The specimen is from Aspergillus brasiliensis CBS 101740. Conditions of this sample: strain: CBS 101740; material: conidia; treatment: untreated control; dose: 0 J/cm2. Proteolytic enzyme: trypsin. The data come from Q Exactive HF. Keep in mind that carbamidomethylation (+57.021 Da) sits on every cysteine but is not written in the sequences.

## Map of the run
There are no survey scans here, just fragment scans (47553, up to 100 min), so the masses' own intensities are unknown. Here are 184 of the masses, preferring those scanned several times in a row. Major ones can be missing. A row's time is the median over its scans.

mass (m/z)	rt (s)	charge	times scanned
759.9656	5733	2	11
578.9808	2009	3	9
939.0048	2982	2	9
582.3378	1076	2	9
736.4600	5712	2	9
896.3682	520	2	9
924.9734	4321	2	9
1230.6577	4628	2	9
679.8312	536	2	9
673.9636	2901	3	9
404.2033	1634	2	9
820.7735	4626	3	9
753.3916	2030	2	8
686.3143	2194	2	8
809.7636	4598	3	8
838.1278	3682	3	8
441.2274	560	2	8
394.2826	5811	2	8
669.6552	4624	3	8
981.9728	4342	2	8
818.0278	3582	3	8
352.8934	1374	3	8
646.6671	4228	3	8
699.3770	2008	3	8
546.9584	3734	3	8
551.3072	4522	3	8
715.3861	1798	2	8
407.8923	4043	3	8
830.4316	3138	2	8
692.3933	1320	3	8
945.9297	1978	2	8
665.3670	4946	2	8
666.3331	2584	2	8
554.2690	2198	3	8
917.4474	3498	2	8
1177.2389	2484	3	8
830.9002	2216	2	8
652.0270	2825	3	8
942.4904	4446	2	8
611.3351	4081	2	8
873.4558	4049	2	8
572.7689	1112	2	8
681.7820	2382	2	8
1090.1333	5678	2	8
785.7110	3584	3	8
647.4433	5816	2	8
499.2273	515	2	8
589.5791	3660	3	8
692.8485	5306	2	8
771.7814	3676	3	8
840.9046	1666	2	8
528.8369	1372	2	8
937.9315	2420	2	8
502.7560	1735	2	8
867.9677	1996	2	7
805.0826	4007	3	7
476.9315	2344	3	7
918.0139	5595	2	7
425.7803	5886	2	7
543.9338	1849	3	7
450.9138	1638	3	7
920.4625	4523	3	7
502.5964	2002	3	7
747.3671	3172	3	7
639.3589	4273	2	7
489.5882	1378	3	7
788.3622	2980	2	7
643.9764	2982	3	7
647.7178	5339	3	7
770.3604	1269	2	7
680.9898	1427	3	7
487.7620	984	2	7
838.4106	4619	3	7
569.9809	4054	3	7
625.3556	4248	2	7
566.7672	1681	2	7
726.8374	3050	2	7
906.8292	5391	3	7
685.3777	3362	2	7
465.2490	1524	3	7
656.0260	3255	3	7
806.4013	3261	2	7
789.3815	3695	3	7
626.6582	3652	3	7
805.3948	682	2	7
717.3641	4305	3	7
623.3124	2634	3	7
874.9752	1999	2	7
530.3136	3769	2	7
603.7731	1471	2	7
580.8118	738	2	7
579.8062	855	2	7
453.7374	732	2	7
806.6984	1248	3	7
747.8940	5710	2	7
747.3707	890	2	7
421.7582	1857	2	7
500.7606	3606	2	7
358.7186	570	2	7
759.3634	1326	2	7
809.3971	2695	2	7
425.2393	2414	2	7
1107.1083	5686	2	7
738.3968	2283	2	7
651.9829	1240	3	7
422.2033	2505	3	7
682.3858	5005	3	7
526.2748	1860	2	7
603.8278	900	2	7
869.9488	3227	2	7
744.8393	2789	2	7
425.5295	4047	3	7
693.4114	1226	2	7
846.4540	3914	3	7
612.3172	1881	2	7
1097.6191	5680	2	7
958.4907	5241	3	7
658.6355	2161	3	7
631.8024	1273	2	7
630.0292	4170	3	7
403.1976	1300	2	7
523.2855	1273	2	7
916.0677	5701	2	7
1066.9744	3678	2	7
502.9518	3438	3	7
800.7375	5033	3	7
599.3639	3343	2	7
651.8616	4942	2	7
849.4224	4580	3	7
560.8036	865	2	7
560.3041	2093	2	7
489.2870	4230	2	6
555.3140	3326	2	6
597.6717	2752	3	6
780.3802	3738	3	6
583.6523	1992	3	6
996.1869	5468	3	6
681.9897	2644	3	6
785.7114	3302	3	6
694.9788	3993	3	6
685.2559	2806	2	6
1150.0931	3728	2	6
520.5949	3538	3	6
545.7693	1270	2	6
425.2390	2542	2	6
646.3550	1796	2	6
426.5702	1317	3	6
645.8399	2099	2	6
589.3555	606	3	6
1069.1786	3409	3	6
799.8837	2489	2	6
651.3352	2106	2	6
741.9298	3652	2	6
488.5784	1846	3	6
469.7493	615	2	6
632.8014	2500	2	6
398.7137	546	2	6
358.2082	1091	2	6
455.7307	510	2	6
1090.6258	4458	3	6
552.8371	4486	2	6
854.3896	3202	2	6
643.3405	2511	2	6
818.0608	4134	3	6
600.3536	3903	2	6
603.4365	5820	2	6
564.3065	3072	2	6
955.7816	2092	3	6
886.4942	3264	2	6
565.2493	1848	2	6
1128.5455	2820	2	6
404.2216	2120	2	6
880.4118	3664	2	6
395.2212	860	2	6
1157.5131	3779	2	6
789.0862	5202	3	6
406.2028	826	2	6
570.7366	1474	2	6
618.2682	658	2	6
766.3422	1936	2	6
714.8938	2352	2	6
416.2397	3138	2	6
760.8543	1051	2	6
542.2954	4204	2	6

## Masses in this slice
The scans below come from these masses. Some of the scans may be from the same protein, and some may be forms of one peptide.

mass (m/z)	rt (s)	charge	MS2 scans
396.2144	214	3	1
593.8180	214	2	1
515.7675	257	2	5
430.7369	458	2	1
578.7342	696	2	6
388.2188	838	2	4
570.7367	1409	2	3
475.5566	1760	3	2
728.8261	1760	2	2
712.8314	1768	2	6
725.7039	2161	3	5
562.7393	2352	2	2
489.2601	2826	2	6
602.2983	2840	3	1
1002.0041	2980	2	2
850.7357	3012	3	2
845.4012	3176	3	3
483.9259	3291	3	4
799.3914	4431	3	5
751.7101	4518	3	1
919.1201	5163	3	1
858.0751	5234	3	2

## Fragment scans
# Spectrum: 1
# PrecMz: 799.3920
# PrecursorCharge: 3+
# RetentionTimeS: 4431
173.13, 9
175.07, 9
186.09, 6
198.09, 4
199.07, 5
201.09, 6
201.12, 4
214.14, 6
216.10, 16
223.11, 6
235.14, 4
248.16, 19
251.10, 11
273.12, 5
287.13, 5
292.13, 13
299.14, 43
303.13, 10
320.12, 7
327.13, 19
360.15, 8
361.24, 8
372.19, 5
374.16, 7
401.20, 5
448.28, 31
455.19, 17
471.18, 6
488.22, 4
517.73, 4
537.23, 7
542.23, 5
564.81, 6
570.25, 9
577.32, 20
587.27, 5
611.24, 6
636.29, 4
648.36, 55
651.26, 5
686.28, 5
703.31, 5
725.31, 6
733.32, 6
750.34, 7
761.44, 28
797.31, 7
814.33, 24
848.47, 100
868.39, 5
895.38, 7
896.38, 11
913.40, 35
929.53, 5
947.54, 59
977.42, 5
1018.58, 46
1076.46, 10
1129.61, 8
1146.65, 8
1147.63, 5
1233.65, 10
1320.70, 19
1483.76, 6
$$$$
Peptide: YYQSSGQVYSSQAVSLAESLTK 99%
Fragment assignments: {"SL-CO internal": 173.13, "SS internal": 175.07, "GQ internal": 186.09, "QS-H2O internal": 198.09, "AE internal": 201.09, "SL internal": 201.12, "QS internal": 216.10, "YS-CO internal": 223.11, "y(2)+": 248.16, "YS internal": 251.10, "SGQ internal": 273.12, "SQA internal": 287.13, "YQ internal": 292.13, "a(2)+": 299.14, "QSS internal": 303.13, "b(2)+": 327.13, "QSSG internal": 360.15, "y(3)+": 361.24, "SGQV internal": 372.19, "SSQA internal": 374.16, "SLAE internal": 401.20, "y(4)+": 448.28, "b(3)+": 455.19, "b(4)+": 542.23, "y(11)-H2O++": 564.81, "y(5)+": 577.32, "b(5)-H2O+": 611.24, "y(6)+": 648.36, "b(6)+": 686.28, "y(7)+": 761.44, "b(7)-NH3+": 797.31, "b(7)+": 814.33, "y(8)+": 848.47, "b(8)-H2O+": 895.38, "b(8)-NH3+": 896.38, "b(8)+": 913.40, "y(9)-H2O+": 929.53, "y(9)+": 947.54, "y(10)+": 1018.58, "b(9)+": 1076.46, "y(11)-NH3+": 1129.61, "y(11)+": 1146.65, "y(12)+": 1233.65, "y(13)+": 1320.70, "y(14)+": 1483.76}

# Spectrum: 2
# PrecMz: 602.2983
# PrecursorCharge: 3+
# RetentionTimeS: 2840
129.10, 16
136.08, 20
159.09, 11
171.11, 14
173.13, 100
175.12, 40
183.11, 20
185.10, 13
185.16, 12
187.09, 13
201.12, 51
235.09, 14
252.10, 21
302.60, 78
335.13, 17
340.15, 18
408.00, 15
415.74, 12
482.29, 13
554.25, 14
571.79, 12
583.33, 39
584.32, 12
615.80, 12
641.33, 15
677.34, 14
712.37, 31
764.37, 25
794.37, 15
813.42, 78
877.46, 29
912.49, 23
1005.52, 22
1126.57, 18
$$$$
Peptide: SIMMLSHQLSTQCIR 99%
Fragment assignments: {"a(2)+": 173.13, "y(1)+": 175.12, "b(2)-H2O+": 183.11, "b(2)+": 201.12, "y(9)++": 571.79, "y(5)+": 677.34, "y(6)+": 764.37, "y(13)-NH3++": 794.37, "y(7)+": 877.46, "y(8)+": 1005.52}

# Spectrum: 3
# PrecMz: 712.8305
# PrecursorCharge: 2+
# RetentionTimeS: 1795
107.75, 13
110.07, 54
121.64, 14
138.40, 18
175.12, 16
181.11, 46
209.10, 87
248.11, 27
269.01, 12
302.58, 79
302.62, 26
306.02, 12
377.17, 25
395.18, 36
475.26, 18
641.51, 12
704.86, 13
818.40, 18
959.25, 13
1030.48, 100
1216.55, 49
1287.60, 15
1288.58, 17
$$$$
Peptide: HAWPDVEDAQTR 99%
Fragment assignments: {"imm. H": 110.07, "y(1)+": 175.12, "a(2)+": 181.11, "b(2)+": 209.10, "b(3)-H2O+": 377.17, "b(3)+": 395.18, "y(4)+": 475.26, "y(7)+": 818.40, "y(9)+": 1030.48, "y(10)+": 1216.55, "y(11)+": 1287.60}

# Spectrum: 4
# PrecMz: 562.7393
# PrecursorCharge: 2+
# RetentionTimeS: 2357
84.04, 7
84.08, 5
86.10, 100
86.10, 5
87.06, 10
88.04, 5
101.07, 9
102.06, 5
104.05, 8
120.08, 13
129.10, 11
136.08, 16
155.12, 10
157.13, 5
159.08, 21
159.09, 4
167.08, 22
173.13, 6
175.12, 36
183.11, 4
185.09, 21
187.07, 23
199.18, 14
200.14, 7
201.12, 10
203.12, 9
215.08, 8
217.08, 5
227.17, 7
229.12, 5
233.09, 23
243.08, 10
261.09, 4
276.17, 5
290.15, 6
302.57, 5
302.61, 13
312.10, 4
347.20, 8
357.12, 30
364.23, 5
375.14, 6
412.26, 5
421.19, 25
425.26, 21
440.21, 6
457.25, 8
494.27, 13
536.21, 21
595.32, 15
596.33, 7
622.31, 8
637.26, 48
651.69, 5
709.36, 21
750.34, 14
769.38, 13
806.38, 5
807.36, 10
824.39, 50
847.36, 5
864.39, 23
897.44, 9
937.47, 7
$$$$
Peptide: EMNLTDMDR 99%
Fragment assignments: {"imm. E-H2O": 84.04, "imm. L/I": 86.10, "imm. N": 87.06, "imm. D": 88.04, "a(1)+": 102.06, "imm. M": 104.05, "y(1)+": 175.12, "TD internal": 217.08, "a(2)+": 233.09, "b(2)-H2O+": 243.08, "b(2)+": 261.09, "y(2)+": 290.15, "b(3)-H2O+": 357.12, "b(3)+": 375.14, "y(3)+": 421.19, "y(4)+": 536.21, "y(5)+": 637.26, "y(6)+": 750.34, "y(7)-NH3+": 847.36, "y(7)+": 864.39}

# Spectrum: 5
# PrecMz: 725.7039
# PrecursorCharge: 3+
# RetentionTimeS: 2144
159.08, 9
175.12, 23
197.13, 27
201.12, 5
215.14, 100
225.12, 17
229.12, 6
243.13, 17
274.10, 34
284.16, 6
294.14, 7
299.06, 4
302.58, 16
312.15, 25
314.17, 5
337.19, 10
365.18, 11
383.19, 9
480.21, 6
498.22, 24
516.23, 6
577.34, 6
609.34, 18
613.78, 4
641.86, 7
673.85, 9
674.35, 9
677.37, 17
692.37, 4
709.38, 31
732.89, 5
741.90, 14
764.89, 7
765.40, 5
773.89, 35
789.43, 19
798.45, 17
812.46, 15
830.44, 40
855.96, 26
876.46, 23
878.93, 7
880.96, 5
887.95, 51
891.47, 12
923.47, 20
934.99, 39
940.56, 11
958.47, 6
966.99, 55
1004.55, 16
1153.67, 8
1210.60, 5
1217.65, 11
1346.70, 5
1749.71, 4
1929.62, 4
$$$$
Peptide: ELSADLEAEGGVKSPEM[Oxidation]LKR 99%
Fragment assignments: {"SA internal": 159.08, "y(1)+": 175.12, "LS internal": 201.12, "a(2)+": 215.14, "b(2)-H2O+": 225.12, "DL internal": 229.12, "b(2)+": 243.13, "SAD internal": 274.10, "b(3)-H2O+": 312.15, "LEA internal": 314.17, "b(4)-H2O+": 383.19, "b(5)-H2O+": 498.22, "b(5)+": 516.23, "y(11)-CH4SO++": 577.34, "y(11)++": 609.34, "y(12)-CH4SO++": 641.86, "y(12)++": 673.85, "y(5)-H2O+": 674.35, "y(13)-CH4SO++": 677.37, "y(5)+": 692.37, "y(13)++": 709.38, "y(14)-CH4SO++": 741.90, "y(14)-H2O++": 764.89, "y(14)++": 773.89, "y(6)+": 789.43, "y(7)-CH4SO+": 812.46, "y(15)++": 830.44, "y(16)-CH4SO++": 855.96, "y(7)+": 876.46, "y(16)-H2O++": 878.93, "y(16)++": 887.95, "y(17)-CH4SO++": 891.47, "y(17)++": 923.47, "y(18)-CH4SO++": 934.99, "y(8)-CH4SO+": 940.56, "y(18)-NH3++": 958.47, "y(18)++": 966.99, "y(8)+": 1004.55, "y(11)-CH4SO+": 1153.67, "y(11)+": 1217.65, "y(12)+": 1346.70}

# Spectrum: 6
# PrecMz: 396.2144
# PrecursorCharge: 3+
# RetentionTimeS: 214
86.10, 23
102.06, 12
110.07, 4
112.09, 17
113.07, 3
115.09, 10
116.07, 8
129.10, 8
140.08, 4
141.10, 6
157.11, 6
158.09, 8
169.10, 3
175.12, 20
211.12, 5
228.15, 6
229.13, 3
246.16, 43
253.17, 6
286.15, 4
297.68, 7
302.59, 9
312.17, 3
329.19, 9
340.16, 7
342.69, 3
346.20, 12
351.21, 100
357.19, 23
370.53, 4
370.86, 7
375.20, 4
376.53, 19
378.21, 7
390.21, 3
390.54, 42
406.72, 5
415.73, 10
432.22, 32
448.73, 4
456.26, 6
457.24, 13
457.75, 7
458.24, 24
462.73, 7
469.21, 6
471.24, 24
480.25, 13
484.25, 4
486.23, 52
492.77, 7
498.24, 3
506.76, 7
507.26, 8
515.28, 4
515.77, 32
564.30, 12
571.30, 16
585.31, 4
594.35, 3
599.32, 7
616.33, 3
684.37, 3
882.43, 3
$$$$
Peptide: RAEELRGEAR 99%
Fragment assignments: {"imm. L/I": 86.10, "imm. E": 102.06, "imm. R-NH3": 112.09, "y(1)-H2O+": 157.11, "y(1)-NH3+": 158.09, "y(1)+": 175.12, "b(2)-NH3+": 211.12, "b(2)+": 228.15, "y(2)-NH3+": 229.13, "y(2)+": 246.16, "y(5)-NH3++": 286.15, "a(3)+": 329.19, "b(3)-NH3+": 340.16, "y(6)-NH3++": 342.69, "y(6)++": 351.21, "b(3)+": 357.19, "y(3)+": 375.20, "b(6)++": 378.21, "p-H2O+++": 390.21, "p-NH3+++": 390.54, "b(7)++": 406.72, "y(7)++": 415.73, "y(4)+": 432.22, "ELRG internal": 456.26, "a(4)+": 458.24, "b(8)-NH3++": 462.73, "b(4)-NH3+": 469.21, "b(8)++": 471.24, "y(8)++": 480.25, "b(4)+": 486.23, "b(9)-NH3++": 498.24, "b(9)++": 506.76, "y(9)-NH3++": 507.26, "y(9)++": 515.77, "y(5)-NH3+": 571.30, "b(5)+": 599.32, "y(6)-NH3+": 684.37}

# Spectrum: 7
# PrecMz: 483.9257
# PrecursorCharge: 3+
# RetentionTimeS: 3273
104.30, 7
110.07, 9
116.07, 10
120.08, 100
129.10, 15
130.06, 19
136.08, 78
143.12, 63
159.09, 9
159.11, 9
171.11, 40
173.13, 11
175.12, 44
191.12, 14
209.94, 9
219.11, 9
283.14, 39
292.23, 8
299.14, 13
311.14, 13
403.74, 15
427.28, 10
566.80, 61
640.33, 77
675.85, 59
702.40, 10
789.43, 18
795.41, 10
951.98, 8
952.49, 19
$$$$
Peptide: VAFYYSQFLRR 99%
Fragment assignments: {"imm. F": 120.08, "imm. Y": 136.08, "a(2)+": 143.12, "b(2)+": 171.11, "y(1)+": 175.12, "AF-CO internal": 191.12, "AF internal": 219.11, "FY-CO internal": 283.14, "FY internal": 311.14, "y(6)++": 403.74, "y(3)-NH3+": 427.28, "y(8)++": 566.80, "y(9)++": 640.33, "y(10)++": 675.85, "y(6)-NH3+": 789.43, "y(7)-NH3+": 952.49}

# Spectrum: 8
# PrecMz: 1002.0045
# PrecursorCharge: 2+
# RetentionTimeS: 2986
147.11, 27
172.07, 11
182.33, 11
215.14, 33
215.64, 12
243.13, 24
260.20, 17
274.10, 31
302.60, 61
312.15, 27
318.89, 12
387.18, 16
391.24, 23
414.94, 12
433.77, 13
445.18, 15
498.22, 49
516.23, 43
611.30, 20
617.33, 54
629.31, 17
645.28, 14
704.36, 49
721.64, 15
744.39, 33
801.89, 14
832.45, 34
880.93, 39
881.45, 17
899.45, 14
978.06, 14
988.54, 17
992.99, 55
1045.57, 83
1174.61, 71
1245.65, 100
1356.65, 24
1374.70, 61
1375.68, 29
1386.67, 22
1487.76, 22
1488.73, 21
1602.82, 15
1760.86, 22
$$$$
Relative to scan 5, the neutral mass is about 172.10 Da lighter. Shared peaks include that scan's b(2)+ and b(5)+. Moved by the same mass: scan 5's y(6)+ to 617.33 (y(5)+ here), y(7)+ to 704.36 (y(6)+ here), y(8)+ to 832.45 (y(7)+ here), y(11)+ to 1045.57 (y(10)+ here), y(12)+ to 1174.61 (y(11)+ here).
Peptide: ELSADLEAEGGVKSPEMLK 99%
Fragment assignments: {"y(1)+": 147.11, "a(2)+": 215.14, "b(2)+": 243.13, "y(2)+": 260.20, "SAD internal": 274.10, "b(3)-H2O+": 312.15, "LSAD internal": 387.18, "y(3)+": 391.24, "SPEM internal": 445.18, "b(5)-H2O+": 498.22, "b(5)+": 516.23, "b(6)-H2O+": 611.30, "y(5)+": 617.33, "b(6)+": 629.31, "y(6)+": 704.36, "y(14)++": 744.39, "y(7)+": 832.45, "y(17)++": 880.93, "y(9)+": 988.54, "p-H2O++": 992.99, "y(10)+": 1045.57, "y(11)+": 1174.61, "y(12)+": 1245.65, "y(13)+": 1374.70, "b(14)+": 1386.67, "y(14)+": 1487.76, "y(15)+": 1602.82, "y(17)+": 1760.86}

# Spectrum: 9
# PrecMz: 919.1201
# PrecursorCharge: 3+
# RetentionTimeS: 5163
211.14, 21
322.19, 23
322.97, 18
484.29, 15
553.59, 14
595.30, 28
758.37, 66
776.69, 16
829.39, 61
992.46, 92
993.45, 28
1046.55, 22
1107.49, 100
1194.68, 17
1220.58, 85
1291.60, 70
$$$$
Peptide: AKFSSDLSPLMSSLALDYAYCIFR 90%
Fragment assignments: {"PL internal": 211.14, "y(2)+": 322.19, "y(4)+": 595.30, "y(5)+": 758.37, "y(6)+": 829.39, "y(7)+": 992.46, "b(10)+": 1046.55, "y(8)+": 1107.49, "y(9)+": 1220.58, "y(10)+": 1291.60}

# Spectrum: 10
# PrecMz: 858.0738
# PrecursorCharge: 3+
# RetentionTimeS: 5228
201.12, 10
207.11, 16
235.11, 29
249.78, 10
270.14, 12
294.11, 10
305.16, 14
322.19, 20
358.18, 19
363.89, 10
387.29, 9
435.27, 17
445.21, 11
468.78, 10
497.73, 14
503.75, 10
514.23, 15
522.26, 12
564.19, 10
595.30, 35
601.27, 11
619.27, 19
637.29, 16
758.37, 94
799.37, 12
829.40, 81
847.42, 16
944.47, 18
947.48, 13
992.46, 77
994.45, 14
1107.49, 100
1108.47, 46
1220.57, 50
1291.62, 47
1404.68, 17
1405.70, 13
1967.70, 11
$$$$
Relative to scan 9, the neutral mass is about 183.14 Da lighter. Shared peaks include scan 9's y(2)+, y(4)+, y(5)+, y(6)+, y(7)+, y(8)+, y(9)+ and y(10)+.
Peptide: FSSDLSPLM[Oxidation]SSLALDYAYCIFR 99%
Fragment assignments: {"LS internal": 201.12, "a(2)+": 207.11, "b(2)+": 235.11, "y(2)-NH3+": 305.16, "y(2)+": 322.19, "PLM[Oxidation] internal": 358.18, "y(3)+": 435.27, "SPLM[Oxidation] internal": 445.21, "y(4)+": 595.30, "b(6)-H2O+": 619.27, "b(6)+": 637.29, "y(5)+": 758.37, "y(6)+": 829.40, "b(8)+": 847.42, "y(7)+": 992.46, "b(9)+": 994.45, "y(8)+": 1107.49, "y(9)+": 1220.57, "y(10)+": 1291.62, "y(11)+": 1404.68}

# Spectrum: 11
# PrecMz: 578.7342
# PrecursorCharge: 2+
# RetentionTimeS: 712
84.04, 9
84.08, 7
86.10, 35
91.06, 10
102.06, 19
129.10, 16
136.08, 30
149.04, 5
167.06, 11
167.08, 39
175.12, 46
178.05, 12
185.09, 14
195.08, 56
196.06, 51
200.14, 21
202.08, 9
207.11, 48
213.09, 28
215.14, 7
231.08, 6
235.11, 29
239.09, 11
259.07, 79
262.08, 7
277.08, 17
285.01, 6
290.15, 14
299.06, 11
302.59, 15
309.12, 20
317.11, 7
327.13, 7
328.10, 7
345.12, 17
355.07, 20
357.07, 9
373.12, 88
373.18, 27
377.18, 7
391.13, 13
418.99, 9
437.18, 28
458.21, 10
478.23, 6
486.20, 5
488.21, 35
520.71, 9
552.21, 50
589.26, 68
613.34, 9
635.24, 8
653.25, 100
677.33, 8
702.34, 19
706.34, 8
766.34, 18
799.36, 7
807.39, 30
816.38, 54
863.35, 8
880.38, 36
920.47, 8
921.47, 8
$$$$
Peptide: EM[Oxidation]NLTDM[Oxidation]DR 99%
Fragment assignments: {"imm. E-H2O": 84.04, "imm. L/I": 86.10, "a(1)+": 102.06, "y(1)+": 175.12, "b(2)-CH4SO+": 213.09, "b(2)-H2O+": 259.07, "b(2)+": 277.08, "y(2)+": 290.15, "y(5)++": 327.13, "b(3)-H2O+": 373.12, "y(3)-CH4SO+": 373.18, "b(3)+": 391.13, "y(3)+": 437.18, "b(4)-H2O+": 486.20, "y(4)-CH4SO+": 488.21, "y(4)+": 552.21, "y(5)-CH4SO+": 589.26, "y(5)-H2O+": 635.24, "y(5)+": 653.25, "y(6)-CH4SO+": 702.34, "y(6)+": 766.34, "y(7)-CH4SO+": 816.38, "y(7)-NH3+": 863.35, "y(7)+": 880.38}

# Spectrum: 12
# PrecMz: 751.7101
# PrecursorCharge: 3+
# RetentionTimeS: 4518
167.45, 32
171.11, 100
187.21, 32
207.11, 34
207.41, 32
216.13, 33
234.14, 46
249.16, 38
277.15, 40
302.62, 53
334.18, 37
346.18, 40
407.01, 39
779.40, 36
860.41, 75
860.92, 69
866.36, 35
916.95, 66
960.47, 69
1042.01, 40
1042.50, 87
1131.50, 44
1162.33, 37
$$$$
Peptide: VAYSLYLAQLYEQNNQVSK with a sodium ion in place of a proton (+21.982 Da); the site is not settled 40%
Fragment assignments: {"b(2)+": 171.11, "y(2)-H2O+": 216.13, "y(2)+": 234.14, "LY-CO internal": 249.16, "LY internal": 277.15, "b(3)+": 334.18, "y(14)++": 860.41, "y(15)++": 916.95, "y(16)++": 960.47, "y(17)++": 1042.01, "y(9)+": 1131.50}

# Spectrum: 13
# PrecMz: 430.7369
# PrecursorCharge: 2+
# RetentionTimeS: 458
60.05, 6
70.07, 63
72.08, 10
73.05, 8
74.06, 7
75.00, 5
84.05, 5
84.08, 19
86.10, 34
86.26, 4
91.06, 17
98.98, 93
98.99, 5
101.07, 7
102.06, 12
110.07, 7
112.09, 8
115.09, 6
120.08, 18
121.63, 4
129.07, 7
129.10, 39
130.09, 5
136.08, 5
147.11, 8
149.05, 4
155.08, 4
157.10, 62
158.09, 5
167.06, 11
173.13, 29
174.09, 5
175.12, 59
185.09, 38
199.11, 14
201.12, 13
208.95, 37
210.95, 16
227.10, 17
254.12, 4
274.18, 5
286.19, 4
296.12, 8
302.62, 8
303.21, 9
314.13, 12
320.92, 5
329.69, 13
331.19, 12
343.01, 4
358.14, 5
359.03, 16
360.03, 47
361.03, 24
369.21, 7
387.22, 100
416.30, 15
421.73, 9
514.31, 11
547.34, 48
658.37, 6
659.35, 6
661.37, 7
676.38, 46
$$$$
Peptide: SPEMLKR 99%
Fragment assignments: {"a(1)+": 60.05, "imm. P": 70.07, "imm. E-H2O": 84.05, "imm. K-NH3": 84.08, "imm. L/I": 86.10, "imm. E": 102.06, "imm. R-NH3": 112.09, "a(2)+": 157.10, "y(1)-NH3+": 158.09, "y(1)+": 175.12, "b(2)+": 185.09, "PE-CO internal": 199.11, "PE internal": 227.10, "y(2)-NH3+": 286.19, "b(3)-H2O+": 296.12, "y(2)+": 303.21, "b(3)+": 314.13, "y(5)-H2O++": 329.69, "PEM internal": 358.14, "y(6)++": 387.22, "y(3)+": 416.30, "p-H2O++": 421.73, "y(4)+": 547.34, "y(5)-H2O+": 658.37, "y(5)-NH3+": 659.35, "y(5)+": 676.38}

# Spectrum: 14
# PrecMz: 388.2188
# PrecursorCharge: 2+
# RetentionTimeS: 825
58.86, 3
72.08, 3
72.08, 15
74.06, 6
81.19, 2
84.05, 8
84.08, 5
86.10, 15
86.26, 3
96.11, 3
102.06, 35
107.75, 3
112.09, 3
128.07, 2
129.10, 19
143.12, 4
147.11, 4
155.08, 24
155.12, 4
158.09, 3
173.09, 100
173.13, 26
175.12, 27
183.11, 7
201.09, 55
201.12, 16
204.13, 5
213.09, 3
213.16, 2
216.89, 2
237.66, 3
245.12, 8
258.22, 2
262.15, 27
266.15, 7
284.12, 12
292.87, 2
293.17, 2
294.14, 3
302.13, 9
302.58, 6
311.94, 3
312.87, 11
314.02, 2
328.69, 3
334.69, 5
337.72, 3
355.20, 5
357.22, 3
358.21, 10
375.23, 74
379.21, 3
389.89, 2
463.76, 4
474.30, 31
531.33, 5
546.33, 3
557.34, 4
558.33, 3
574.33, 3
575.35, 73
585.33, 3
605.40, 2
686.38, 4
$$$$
Peptide: AETVLSR 99%
Fragment assignments: {"imm. V": 72.08, "imm. T": 74.06, "imm. E-H2O": 84.05, "imm. L/I": 86.10, "imm. E": 102.06, "imm. R-NH3": 112.09, "y(1)-NH3+": 158.09, "a(2)+": 173.09, "TV-CO internal": 173.13, "y(1)+": 175.12, "TV-H2O internal": 183.11, "b(2)+": 201.09, "TV internal": 201.12, "VL internal": 213.16, "y(4)++": 237.66, "y(2)-NH3+": 245.12, "y(2)+": 262.15, "b(3)-H2O+": 284.12, "b(3)+": 302.13, "y(3)-H2O+": 357.22, "y(3)-NH3+": 358.21, "y(3)+": 375.23, "p-H2O++": 379.21, "y(4)+": 474.30, "y(5)-H2O+": 557.34, "y(5)+": 575.35, "y(6)-H2O+": 686.38}

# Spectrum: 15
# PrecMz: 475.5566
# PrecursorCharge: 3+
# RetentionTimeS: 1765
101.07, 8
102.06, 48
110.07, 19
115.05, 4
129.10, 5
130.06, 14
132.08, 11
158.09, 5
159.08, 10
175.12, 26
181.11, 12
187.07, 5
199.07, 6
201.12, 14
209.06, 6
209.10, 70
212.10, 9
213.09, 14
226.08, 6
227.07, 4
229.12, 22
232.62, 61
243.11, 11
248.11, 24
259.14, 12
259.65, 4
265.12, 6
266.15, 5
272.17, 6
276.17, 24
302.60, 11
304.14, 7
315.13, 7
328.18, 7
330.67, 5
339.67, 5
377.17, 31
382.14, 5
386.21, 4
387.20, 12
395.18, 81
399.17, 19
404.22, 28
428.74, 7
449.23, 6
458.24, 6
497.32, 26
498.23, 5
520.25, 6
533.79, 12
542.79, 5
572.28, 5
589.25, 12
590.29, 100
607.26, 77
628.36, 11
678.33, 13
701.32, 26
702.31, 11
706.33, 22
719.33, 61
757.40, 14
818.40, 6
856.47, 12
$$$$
The same neutral mass as scan 3, at another charge. Recurring here: scan 3's b(2)+, b(3)+, y(1)+ and y(7)+.
Peptide: HAWPDVEDAQTR 99%
Fragment assignments: {"imm. Q": 101.07, "imm. E": 102.06, "imm. H": 110.07, "y(1)-NH3+": 158.09, "DA-CO internal": 159.08, "y(1)+": 175.12, "a(2)+": 181.11, "DA internal": 187.07, "VE-CO internal": 201.12, "b(2)+": 209.10, "PD internal": 213.09, "VE internal": 229.12, "y(2)-NH3+": 259.14, "y(2)+": 276.17, "b(5)++": 304.14, "DAQ internal": 315.13, "b(3)-H2O+": 377.17, "y(3)-H2O+": 386.21, "y(3)-NH3+": 387.20, "b(3)+": 395.18, "WPD internal": 399.17, "y(3)+": 404.22, "y(4)-NH3+": 458.24, "WPDV internal": 498.23, "y(5)-H2O+": 572.28, "b(5)-H2O+": 589.25, "y(5)+": 590.29, "b(5)+": 607.26, "a(6)+": 678.33, "y(6)-H2O+": 701.32, "b(6)+": 706.33, "y(6)+": 719.33, "y(7)+": 818.40}
Looks chimeric with: NQVEVVEMPKPR (3+), giving b(2)+ 243.11, y(2)+ 272.17, y(4)+ 497.32, y(5)+ 628.36, y(6)+ 757.40, y(7)+ 856.47

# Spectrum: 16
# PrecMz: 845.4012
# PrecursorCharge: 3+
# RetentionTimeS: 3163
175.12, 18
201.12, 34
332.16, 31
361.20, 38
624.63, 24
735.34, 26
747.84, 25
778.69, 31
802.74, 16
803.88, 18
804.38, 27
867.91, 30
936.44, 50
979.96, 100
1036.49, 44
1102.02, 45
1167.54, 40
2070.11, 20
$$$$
Compared with scan 2, this peptide measures about 729.31 Da heavier. The peaks in common include scan 2's b(2)+ and y(1)+. Shifted by that mass, divided by the ion's charge: scan 2's y(9)++ to 936.44 (y(14)++ here).
Peptide: SIMMLSHQLSTQCIREEEWR 90%
Fragment assignments: {"y(1)+": 175.12, "b(2)+": 201.12, "b(3)+": 332.16, "y(2)+": 361.20, "y(18)+++": 778.69, "y(12)++": 803.88, "y(12)++ 13C": 804.38, "y(13)++": 867.91, "y(14)++": 936.44, "y(15)++": 979.96, "y(16)++": 1036.49, "y(17)++": 1102.02, "y(18)++": 1167.54}

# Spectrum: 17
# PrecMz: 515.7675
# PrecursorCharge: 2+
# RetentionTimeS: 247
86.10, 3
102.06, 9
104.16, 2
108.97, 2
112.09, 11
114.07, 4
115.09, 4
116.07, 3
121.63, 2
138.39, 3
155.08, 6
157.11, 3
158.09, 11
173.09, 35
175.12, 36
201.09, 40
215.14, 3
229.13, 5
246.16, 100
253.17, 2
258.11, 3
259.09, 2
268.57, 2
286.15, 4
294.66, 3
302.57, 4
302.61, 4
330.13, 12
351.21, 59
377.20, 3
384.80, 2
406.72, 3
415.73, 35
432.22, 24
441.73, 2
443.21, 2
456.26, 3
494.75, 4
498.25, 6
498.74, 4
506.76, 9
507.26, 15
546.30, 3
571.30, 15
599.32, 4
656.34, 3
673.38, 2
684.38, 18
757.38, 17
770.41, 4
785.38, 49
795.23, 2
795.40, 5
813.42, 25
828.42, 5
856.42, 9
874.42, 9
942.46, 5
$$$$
Against scan 6, the neutral mass is about 156.10 Da lighter. The peaks in common include that scan's y(1)+, y(2)+, y(4)+, y(6)++ and y(7)++. Moved by the same mass: that scan's b(3)+ to 201.09 (b(2)+ here), b(4)+ to 330.13 (b(3)+ here), b(5)+ to 443.21 (b(4)+ here).
Peptide: AEELRGEAR 99%
Fragment assignments: {"imm. L/I": 86.10, "imm. E": 102.06, "imm. R-NH3": 112.09, "y(1)-H2O+": 157.11, "y(1)-NH3+": 158.09, "a(2)+": 173.09, "y(1)+": 175.12, "b(2)+": 201.09, "y(2)-NH3+": 229.13, "y(2)+": 246.16, "GEA internal": 258.11, "EE internal": 259.09, "y(5)-NH3++": 286.15, "y(5)++": 294.66, "b(3)+": 330.13, "y(6)++": 351.21, "y(7)-H2O++": 406.72, "y(7)++": 415.73, "y(4)+": 432.22, "b(4)+": 443.21, "ELRG internal": 456.26, "p-H2O++": 506.76, "p-NH3++": 507.26, "y(5)-NH3+": 571.30, "b(5)+": 599.32, "b(6)+": 656.34, "y(6)-NH3+": 684.38, "a(7)+": 757.38, "b(7)+": 785.38, "y(7)-NH3+": 813.42, "y(8)-NH3+": 942.46}

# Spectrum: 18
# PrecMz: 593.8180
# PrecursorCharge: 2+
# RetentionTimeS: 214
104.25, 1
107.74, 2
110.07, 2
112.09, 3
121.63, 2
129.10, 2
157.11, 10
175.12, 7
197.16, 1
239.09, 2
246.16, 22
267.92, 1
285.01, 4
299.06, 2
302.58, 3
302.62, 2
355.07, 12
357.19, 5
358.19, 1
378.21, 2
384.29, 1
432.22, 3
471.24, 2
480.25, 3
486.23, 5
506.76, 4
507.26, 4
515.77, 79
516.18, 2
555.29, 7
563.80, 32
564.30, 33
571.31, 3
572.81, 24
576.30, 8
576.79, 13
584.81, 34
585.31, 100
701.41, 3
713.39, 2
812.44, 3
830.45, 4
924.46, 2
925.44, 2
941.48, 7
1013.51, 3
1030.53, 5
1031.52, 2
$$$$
Same neutral mass as scan 6, in a different charge state and at about the same time. Shared peaks include scan 6's b(6)++, b(8)++, b(9)++, y(1)+, y(2)+, y(4)+, y(8)++ and y(9)++.
Peptide: RAEELRGEAR 99%
Fragment assignments: {"imm. R-NH3": 112.09, "y(1)-H2O+": 157.11, "y(1)+": 175.12, "y(2)+": 246.16, "b(3)+": 357.19, "b(6)++": 378.21, "y(4)+": 432.22, "b(8)++": 471.24, "y(8)++": 480.25, "b(4)+": 486.23, "b(9)++": 506.76, "y(9)-NH3++": 507.26, "y(9)++": 515.77, "p-H2O++": 584.81, "p-NH3++": 585.31, "y(6)+": 701.41, "b(7)+": 812.44, "y(7)+": 830.45, "b(8)-NH3+": 924.46, "b(8)+": 941.48, "y(9)-NH3+": 1013.51, "y(9)+": 1030.53}

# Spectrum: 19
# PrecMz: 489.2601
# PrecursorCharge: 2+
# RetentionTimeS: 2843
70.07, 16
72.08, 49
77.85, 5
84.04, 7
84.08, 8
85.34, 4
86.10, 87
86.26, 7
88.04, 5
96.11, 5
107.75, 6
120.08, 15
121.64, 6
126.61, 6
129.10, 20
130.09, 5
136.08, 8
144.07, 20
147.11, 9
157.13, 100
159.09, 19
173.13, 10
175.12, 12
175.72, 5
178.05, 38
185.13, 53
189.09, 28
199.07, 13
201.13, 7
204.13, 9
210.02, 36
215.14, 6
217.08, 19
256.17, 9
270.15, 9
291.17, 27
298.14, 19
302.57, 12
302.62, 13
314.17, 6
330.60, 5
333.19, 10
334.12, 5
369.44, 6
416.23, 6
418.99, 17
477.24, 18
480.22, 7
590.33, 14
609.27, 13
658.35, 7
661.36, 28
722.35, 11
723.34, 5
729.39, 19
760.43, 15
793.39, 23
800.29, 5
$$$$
Peptide: ALALEM[Oxidation]WK 95%
Fragment assignments: {"imm. E-H2O": 84.04, "imm. K-NH3": 84.08, "imm. L/I": 86.10, "y(1)-H2O+": 129.10, "y(1)-NH3+": 130.09, "y(1)+": 147.11, "a(2)+": 157.13, "imm. W": 159.09, "b(2)+": 185.13, "b(3)+": 256.17, "ALE internal": 314.17, "y(2)+": 333.19, "y(3)-CH4SO+": 416.23, "y(3)+": 480.22, "y(4)+": 609.27, "y(5)+": 722.35, "y(6)-CH4SO+": 729.39, "y(6)+": 793.39}
Looks chimeric with: DTVALWSGK (2+), giving y(2)+ 204.13, b(2)+ 217.08, y(3)+ 291.17, y(4)+ 477.24, y(5)+ 590.33, y(6)+ 661.36

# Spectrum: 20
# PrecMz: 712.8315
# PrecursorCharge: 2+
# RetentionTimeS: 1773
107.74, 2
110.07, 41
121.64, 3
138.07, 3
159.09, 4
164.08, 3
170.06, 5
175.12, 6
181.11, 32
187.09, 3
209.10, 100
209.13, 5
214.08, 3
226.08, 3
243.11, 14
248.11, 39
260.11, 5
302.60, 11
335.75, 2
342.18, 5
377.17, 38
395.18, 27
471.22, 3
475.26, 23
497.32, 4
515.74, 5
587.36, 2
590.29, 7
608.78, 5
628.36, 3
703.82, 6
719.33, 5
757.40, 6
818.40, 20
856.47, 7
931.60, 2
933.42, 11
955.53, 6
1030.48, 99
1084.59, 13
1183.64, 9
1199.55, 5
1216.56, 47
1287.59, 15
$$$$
Same neutral mass as scan 15, at another charge and at about the same time. Shared peaks include that scan's b(2)+, b(3)+, y(1)+, y(5)+, y(6)+ and y(7)+.
Peptide: HAWPDVEDAQTR 99%
Fragment assignments: {"imm. H": 110.07, "imm. W": 159.09, "y(1)+": 175.12, "a(2)+": 181.11, "b(2)+": 209.10, "b(3)-H2O+": 377.17, "b(3)+": 395.18, "y(4)+": 475.26, "y(9)++": 515.74, "y(5)+": 590.29, "y(10)++": 608.78, "p-H2O++": 703.82, "y(6)+": 719.33, "y(7)+": 818.40, "y(8)+": 933.42, "y(9)+": 1030.48, "y(10)+": 1216.56, "y(11)+": 1287.59}

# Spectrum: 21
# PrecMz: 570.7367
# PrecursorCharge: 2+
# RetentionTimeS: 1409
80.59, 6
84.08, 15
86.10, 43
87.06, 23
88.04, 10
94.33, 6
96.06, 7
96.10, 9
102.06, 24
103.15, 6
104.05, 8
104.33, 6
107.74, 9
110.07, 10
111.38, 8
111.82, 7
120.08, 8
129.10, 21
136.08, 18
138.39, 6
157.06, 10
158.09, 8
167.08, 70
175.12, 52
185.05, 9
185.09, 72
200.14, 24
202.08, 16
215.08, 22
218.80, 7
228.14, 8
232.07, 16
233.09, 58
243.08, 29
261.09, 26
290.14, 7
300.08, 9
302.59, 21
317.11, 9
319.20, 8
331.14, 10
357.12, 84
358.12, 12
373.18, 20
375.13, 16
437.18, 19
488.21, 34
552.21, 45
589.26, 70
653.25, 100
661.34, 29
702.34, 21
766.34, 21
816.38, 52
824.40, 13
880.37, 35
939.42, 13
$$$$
Relative to scan 11, the neutral mass is about 15.99 Da lighter. Shared peaks include scan 11's y(1)+, y(2)+, y(3)+, y(4)+, y(5)+, y(6)+ and y(7)+. Moved by the same mass: that scan's b(2)+ to 261.09, b(3)+ to 375.13.
Peptide: EMNLTDM[Oxidation]DR 99%
Fragment assignments: {"imm. L/I": 86.10, "imm. N": 87.06, "imm. D": 88.04, "a(1)+": 102.06, "imm. M": 104.05, "y(1)-NH3+": 158.09, "y(1)+": 175.12, "a(2)+": 233.09, "b(2)-H2O+": 243.08, "b(2)+": 261.09, "y(2)+": 290.14, "b(3)-H2O+": 357.12, "y(3)-CH4SO+": 373.18, "b(3)+": 375.13, "y(3)+": 437.18, "b(4)+": 488.21, "y(4)+": 552.21, "b(5)+": 589.26, "y(5)+": 653.25, "y(6)-CH4SO+": 702.34, "y(6)+": 766.34, "y(7)-CH4SO+": 816.38, "y(7)+": 880.37}

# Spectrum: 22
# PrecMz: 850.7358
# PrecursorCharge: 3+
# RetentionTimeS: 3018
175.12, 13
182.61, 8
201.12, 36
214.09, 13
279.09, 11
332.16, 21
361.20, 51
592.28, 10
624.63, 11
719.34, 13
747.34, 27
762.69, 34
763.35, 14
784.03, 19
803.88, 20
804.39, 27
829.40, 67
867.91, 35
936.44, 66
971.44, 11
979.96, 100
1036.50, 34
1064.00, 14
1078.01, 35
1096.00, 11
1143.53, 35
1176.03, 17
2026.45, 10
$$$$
Relative to scan 16, this peptide measures about 16.00 Da heavier. Shared peaks include scan 16's b(3)+, y(1)+, y(2)+, y(12)++, y(13)++, y(14)++, y(15)++ and y(16)++. Moved by the same mass, divided by the ion's charge: scan 16's y(18)+++ to 784.03.
Peptide: SIMM[Oxidation]LSHQLSTQCIREEEWR 95%
Fragment assignments: {"y(1)+": 175.12, "b(2)+": 201.12, "b(3)+": 332.16, "y(2)+": 361.20, "b(5)+": 592.28, "y(11)++": 747.34, "y(18)+++": 784.03, "y(12)++": 803.88, "y(12)++ 13C": 804.39, "p-CH4SO+++": 829.40, "y(13)++": 867.91, "y(14)++": 936.44, "y(15)-NH3++": 971.44, "y(15)++": 979.96, "y(16)++": 1036.50}

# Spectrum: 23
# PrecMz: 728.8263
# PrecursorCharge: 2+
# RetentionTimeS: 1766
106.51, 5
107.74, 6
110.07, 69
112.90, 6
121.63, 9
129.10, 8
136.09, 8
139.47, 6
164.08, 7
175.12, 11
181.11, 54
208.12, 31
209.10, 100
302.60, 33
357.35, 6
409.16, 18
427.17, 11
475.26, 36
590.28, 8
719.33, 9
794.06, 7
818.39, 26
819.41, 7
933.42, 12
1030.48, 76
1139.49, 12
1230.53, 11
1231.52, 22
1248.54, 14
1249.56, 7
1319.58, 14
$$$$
Compared with scan 20, this peptide measures about 31.99 Da heavier. Shared peaks include that scan's b(2)+, y(1)+, y(4)+, y(5)+, y(6)+, y(7)+, y(8)+ and y(9)+. Moved by the same mass: scan 20's b(3)+ to 427.17, y(10)+ to 1248.54, y(11)+ to 1319.58.
Peptide: HAW[Dioxidation]PDVEDAQTR 90%
Fragment assignments: {"imm. H": 110.07, "y(1)+": 175.12, "a(2)+": 181.11, "b(2)+": 209.10, "b(3)-H2O+": 409.16, "b(3)+": 427.17, "y(4)+": 475.26, "y(5)+": 590.28, "y(6)+": 719.33, "y(7)+": 818.39, "y(8)+": 933.42, "y(9)+": 1030.48, "y(10)-H2O+": 1230.53, "y(10)-NH3+": 1231.52, "y(10)+": 1248.54, "y(11)+": 1319.58}

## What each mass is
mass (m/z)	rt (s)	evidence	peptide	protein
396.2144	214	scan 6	RAEELRGEAR	Nephrocystin 3-like N-terminal domain-containing protein (A0A1L9U5M6)
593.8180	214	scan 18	RAEELRGEAR	Nephrocystin 3-like N-terminal domain-containing protein (A0A1L9U5M6)
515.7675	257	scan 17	AEELRGEAR	Nephrocystin 3-like N-terminal domain-containing protein (A0A1L9U5M6)
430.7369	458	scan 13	SPEMLKR	Nephrocystin 3-like N-terminal domain-containing protein (A0A1L9U5M6)
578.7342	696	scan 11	EM[Oxidation]NLTDM[Oxidation]DR	Nephrocystin 3-like N-terminal domain-containing protein (A0A1L9U5M6)
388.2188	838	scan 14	AETVLSR	Nephrocystin 3-like N-terminal domain-containing protein (A0A1L9U5M6)
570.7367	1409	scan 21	EMNLTDM[Oxidation]DR	Nephrocystin 3-like N-terminal domain-containing protein (A0A1L9U5M6)
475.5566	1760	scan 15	HAWPDVEDAQTR	Nephrocystin 3-like N-terminal domain-containing protein (A0A1L9U5M6)
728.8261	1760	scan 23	HAW[Dioxidation]PDVEDAQTR	Nephrocystin 3-like N-terminal domain-containing protein (A0A1L9U5M6)
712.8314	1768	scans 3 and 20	HAWPDVEDAQTR	Nephrocystin 3-like N-terminal domain-containing protein (A0A1L9U5M6)
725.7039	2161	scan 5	ELSADLEAEGGVKSPEM[Oxidation]LKR	Nephrocystin 3-like N-terminal domain-containing protein (A0A1L9U5M6)
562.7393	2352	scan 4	EMNLTDMDR	Nephrocystin 3-like N-terminal domain-containing protein (A0A1L9U5M6)
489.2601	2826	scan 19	ALALEM[Oxidation]WK	Nephrocystin 3-like N-terminal domain-containing protein (A0A1L9U5M6)
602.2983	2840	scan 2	SIMMLSHQLSTQCIR	Nephrocystin 3-like N-terminal domain-containing protein (A0A1L9U5M6)
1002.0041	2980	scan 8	ELSADLEAEGGVKSPEMLK	Nephrocystin 3-like N-terminal domain-containing protein (A0A1L9U5M6)
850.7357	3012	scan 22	SIMM[Oxidation]LSHQLSTQCIREEEWR	Nephrocystin 3-like N-terminal domain-containing protein (A0A1L9U5M6)
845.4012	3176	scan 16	SIMMLSHQLSTQCIREEEWR	Nephrocystin 3-like N-terminal domain-containing protein (A0A1L9U5M6)
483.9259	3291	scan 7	VAFYYSQFLRR	Nephrocystin 3-like N-terminal domain-containing protein (A0A1L9U5M6)
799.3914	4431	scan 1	YYQSSGQVYSSQAVSLAESLTK	Nephrocystin 3-like N-terminal domain-containing protein (A0A1L9U5M6)
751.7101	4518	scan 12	VAYSLYLAQLYEQNNQVSK and a sodium ion in place of a proton (+21.982 Da), position not fixed by the fragments (only a guess)	Nephrocystin 3-like N-terminal domain-containing protein (A0A1L9U5M6), if the peptide is right
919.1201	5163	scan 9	AKFSSDLSPLMSSLALDYAYCIFR	Nephrocystin 3-like N-terminal domain-containing protein (A0A1L9U5M6)
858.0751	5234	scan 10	FSSDLSPLM[Oxidation]SSLALDYAYCIFR	Nephrocystin 3-like N-terminal domain-containing protein (A0A1L9U5M6)

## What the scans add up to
- Scans 1, 2, 3, 4, 5, 6, 7, 8, 9, 10, 11, 13, 14, 15, 16, 17, 18, 19, 20, 21, 22 and 23: 15 peptides of Nephrocystin 3-like N-terminal domain-containing protein (ASPBRDRAFT_162737, A0A1L9U5M6). These scans cover residues 937-943, 965-975, 988-1055, 1101-1120 and 1132-1167 of its 2001 residues. Scan 12 may belong here too.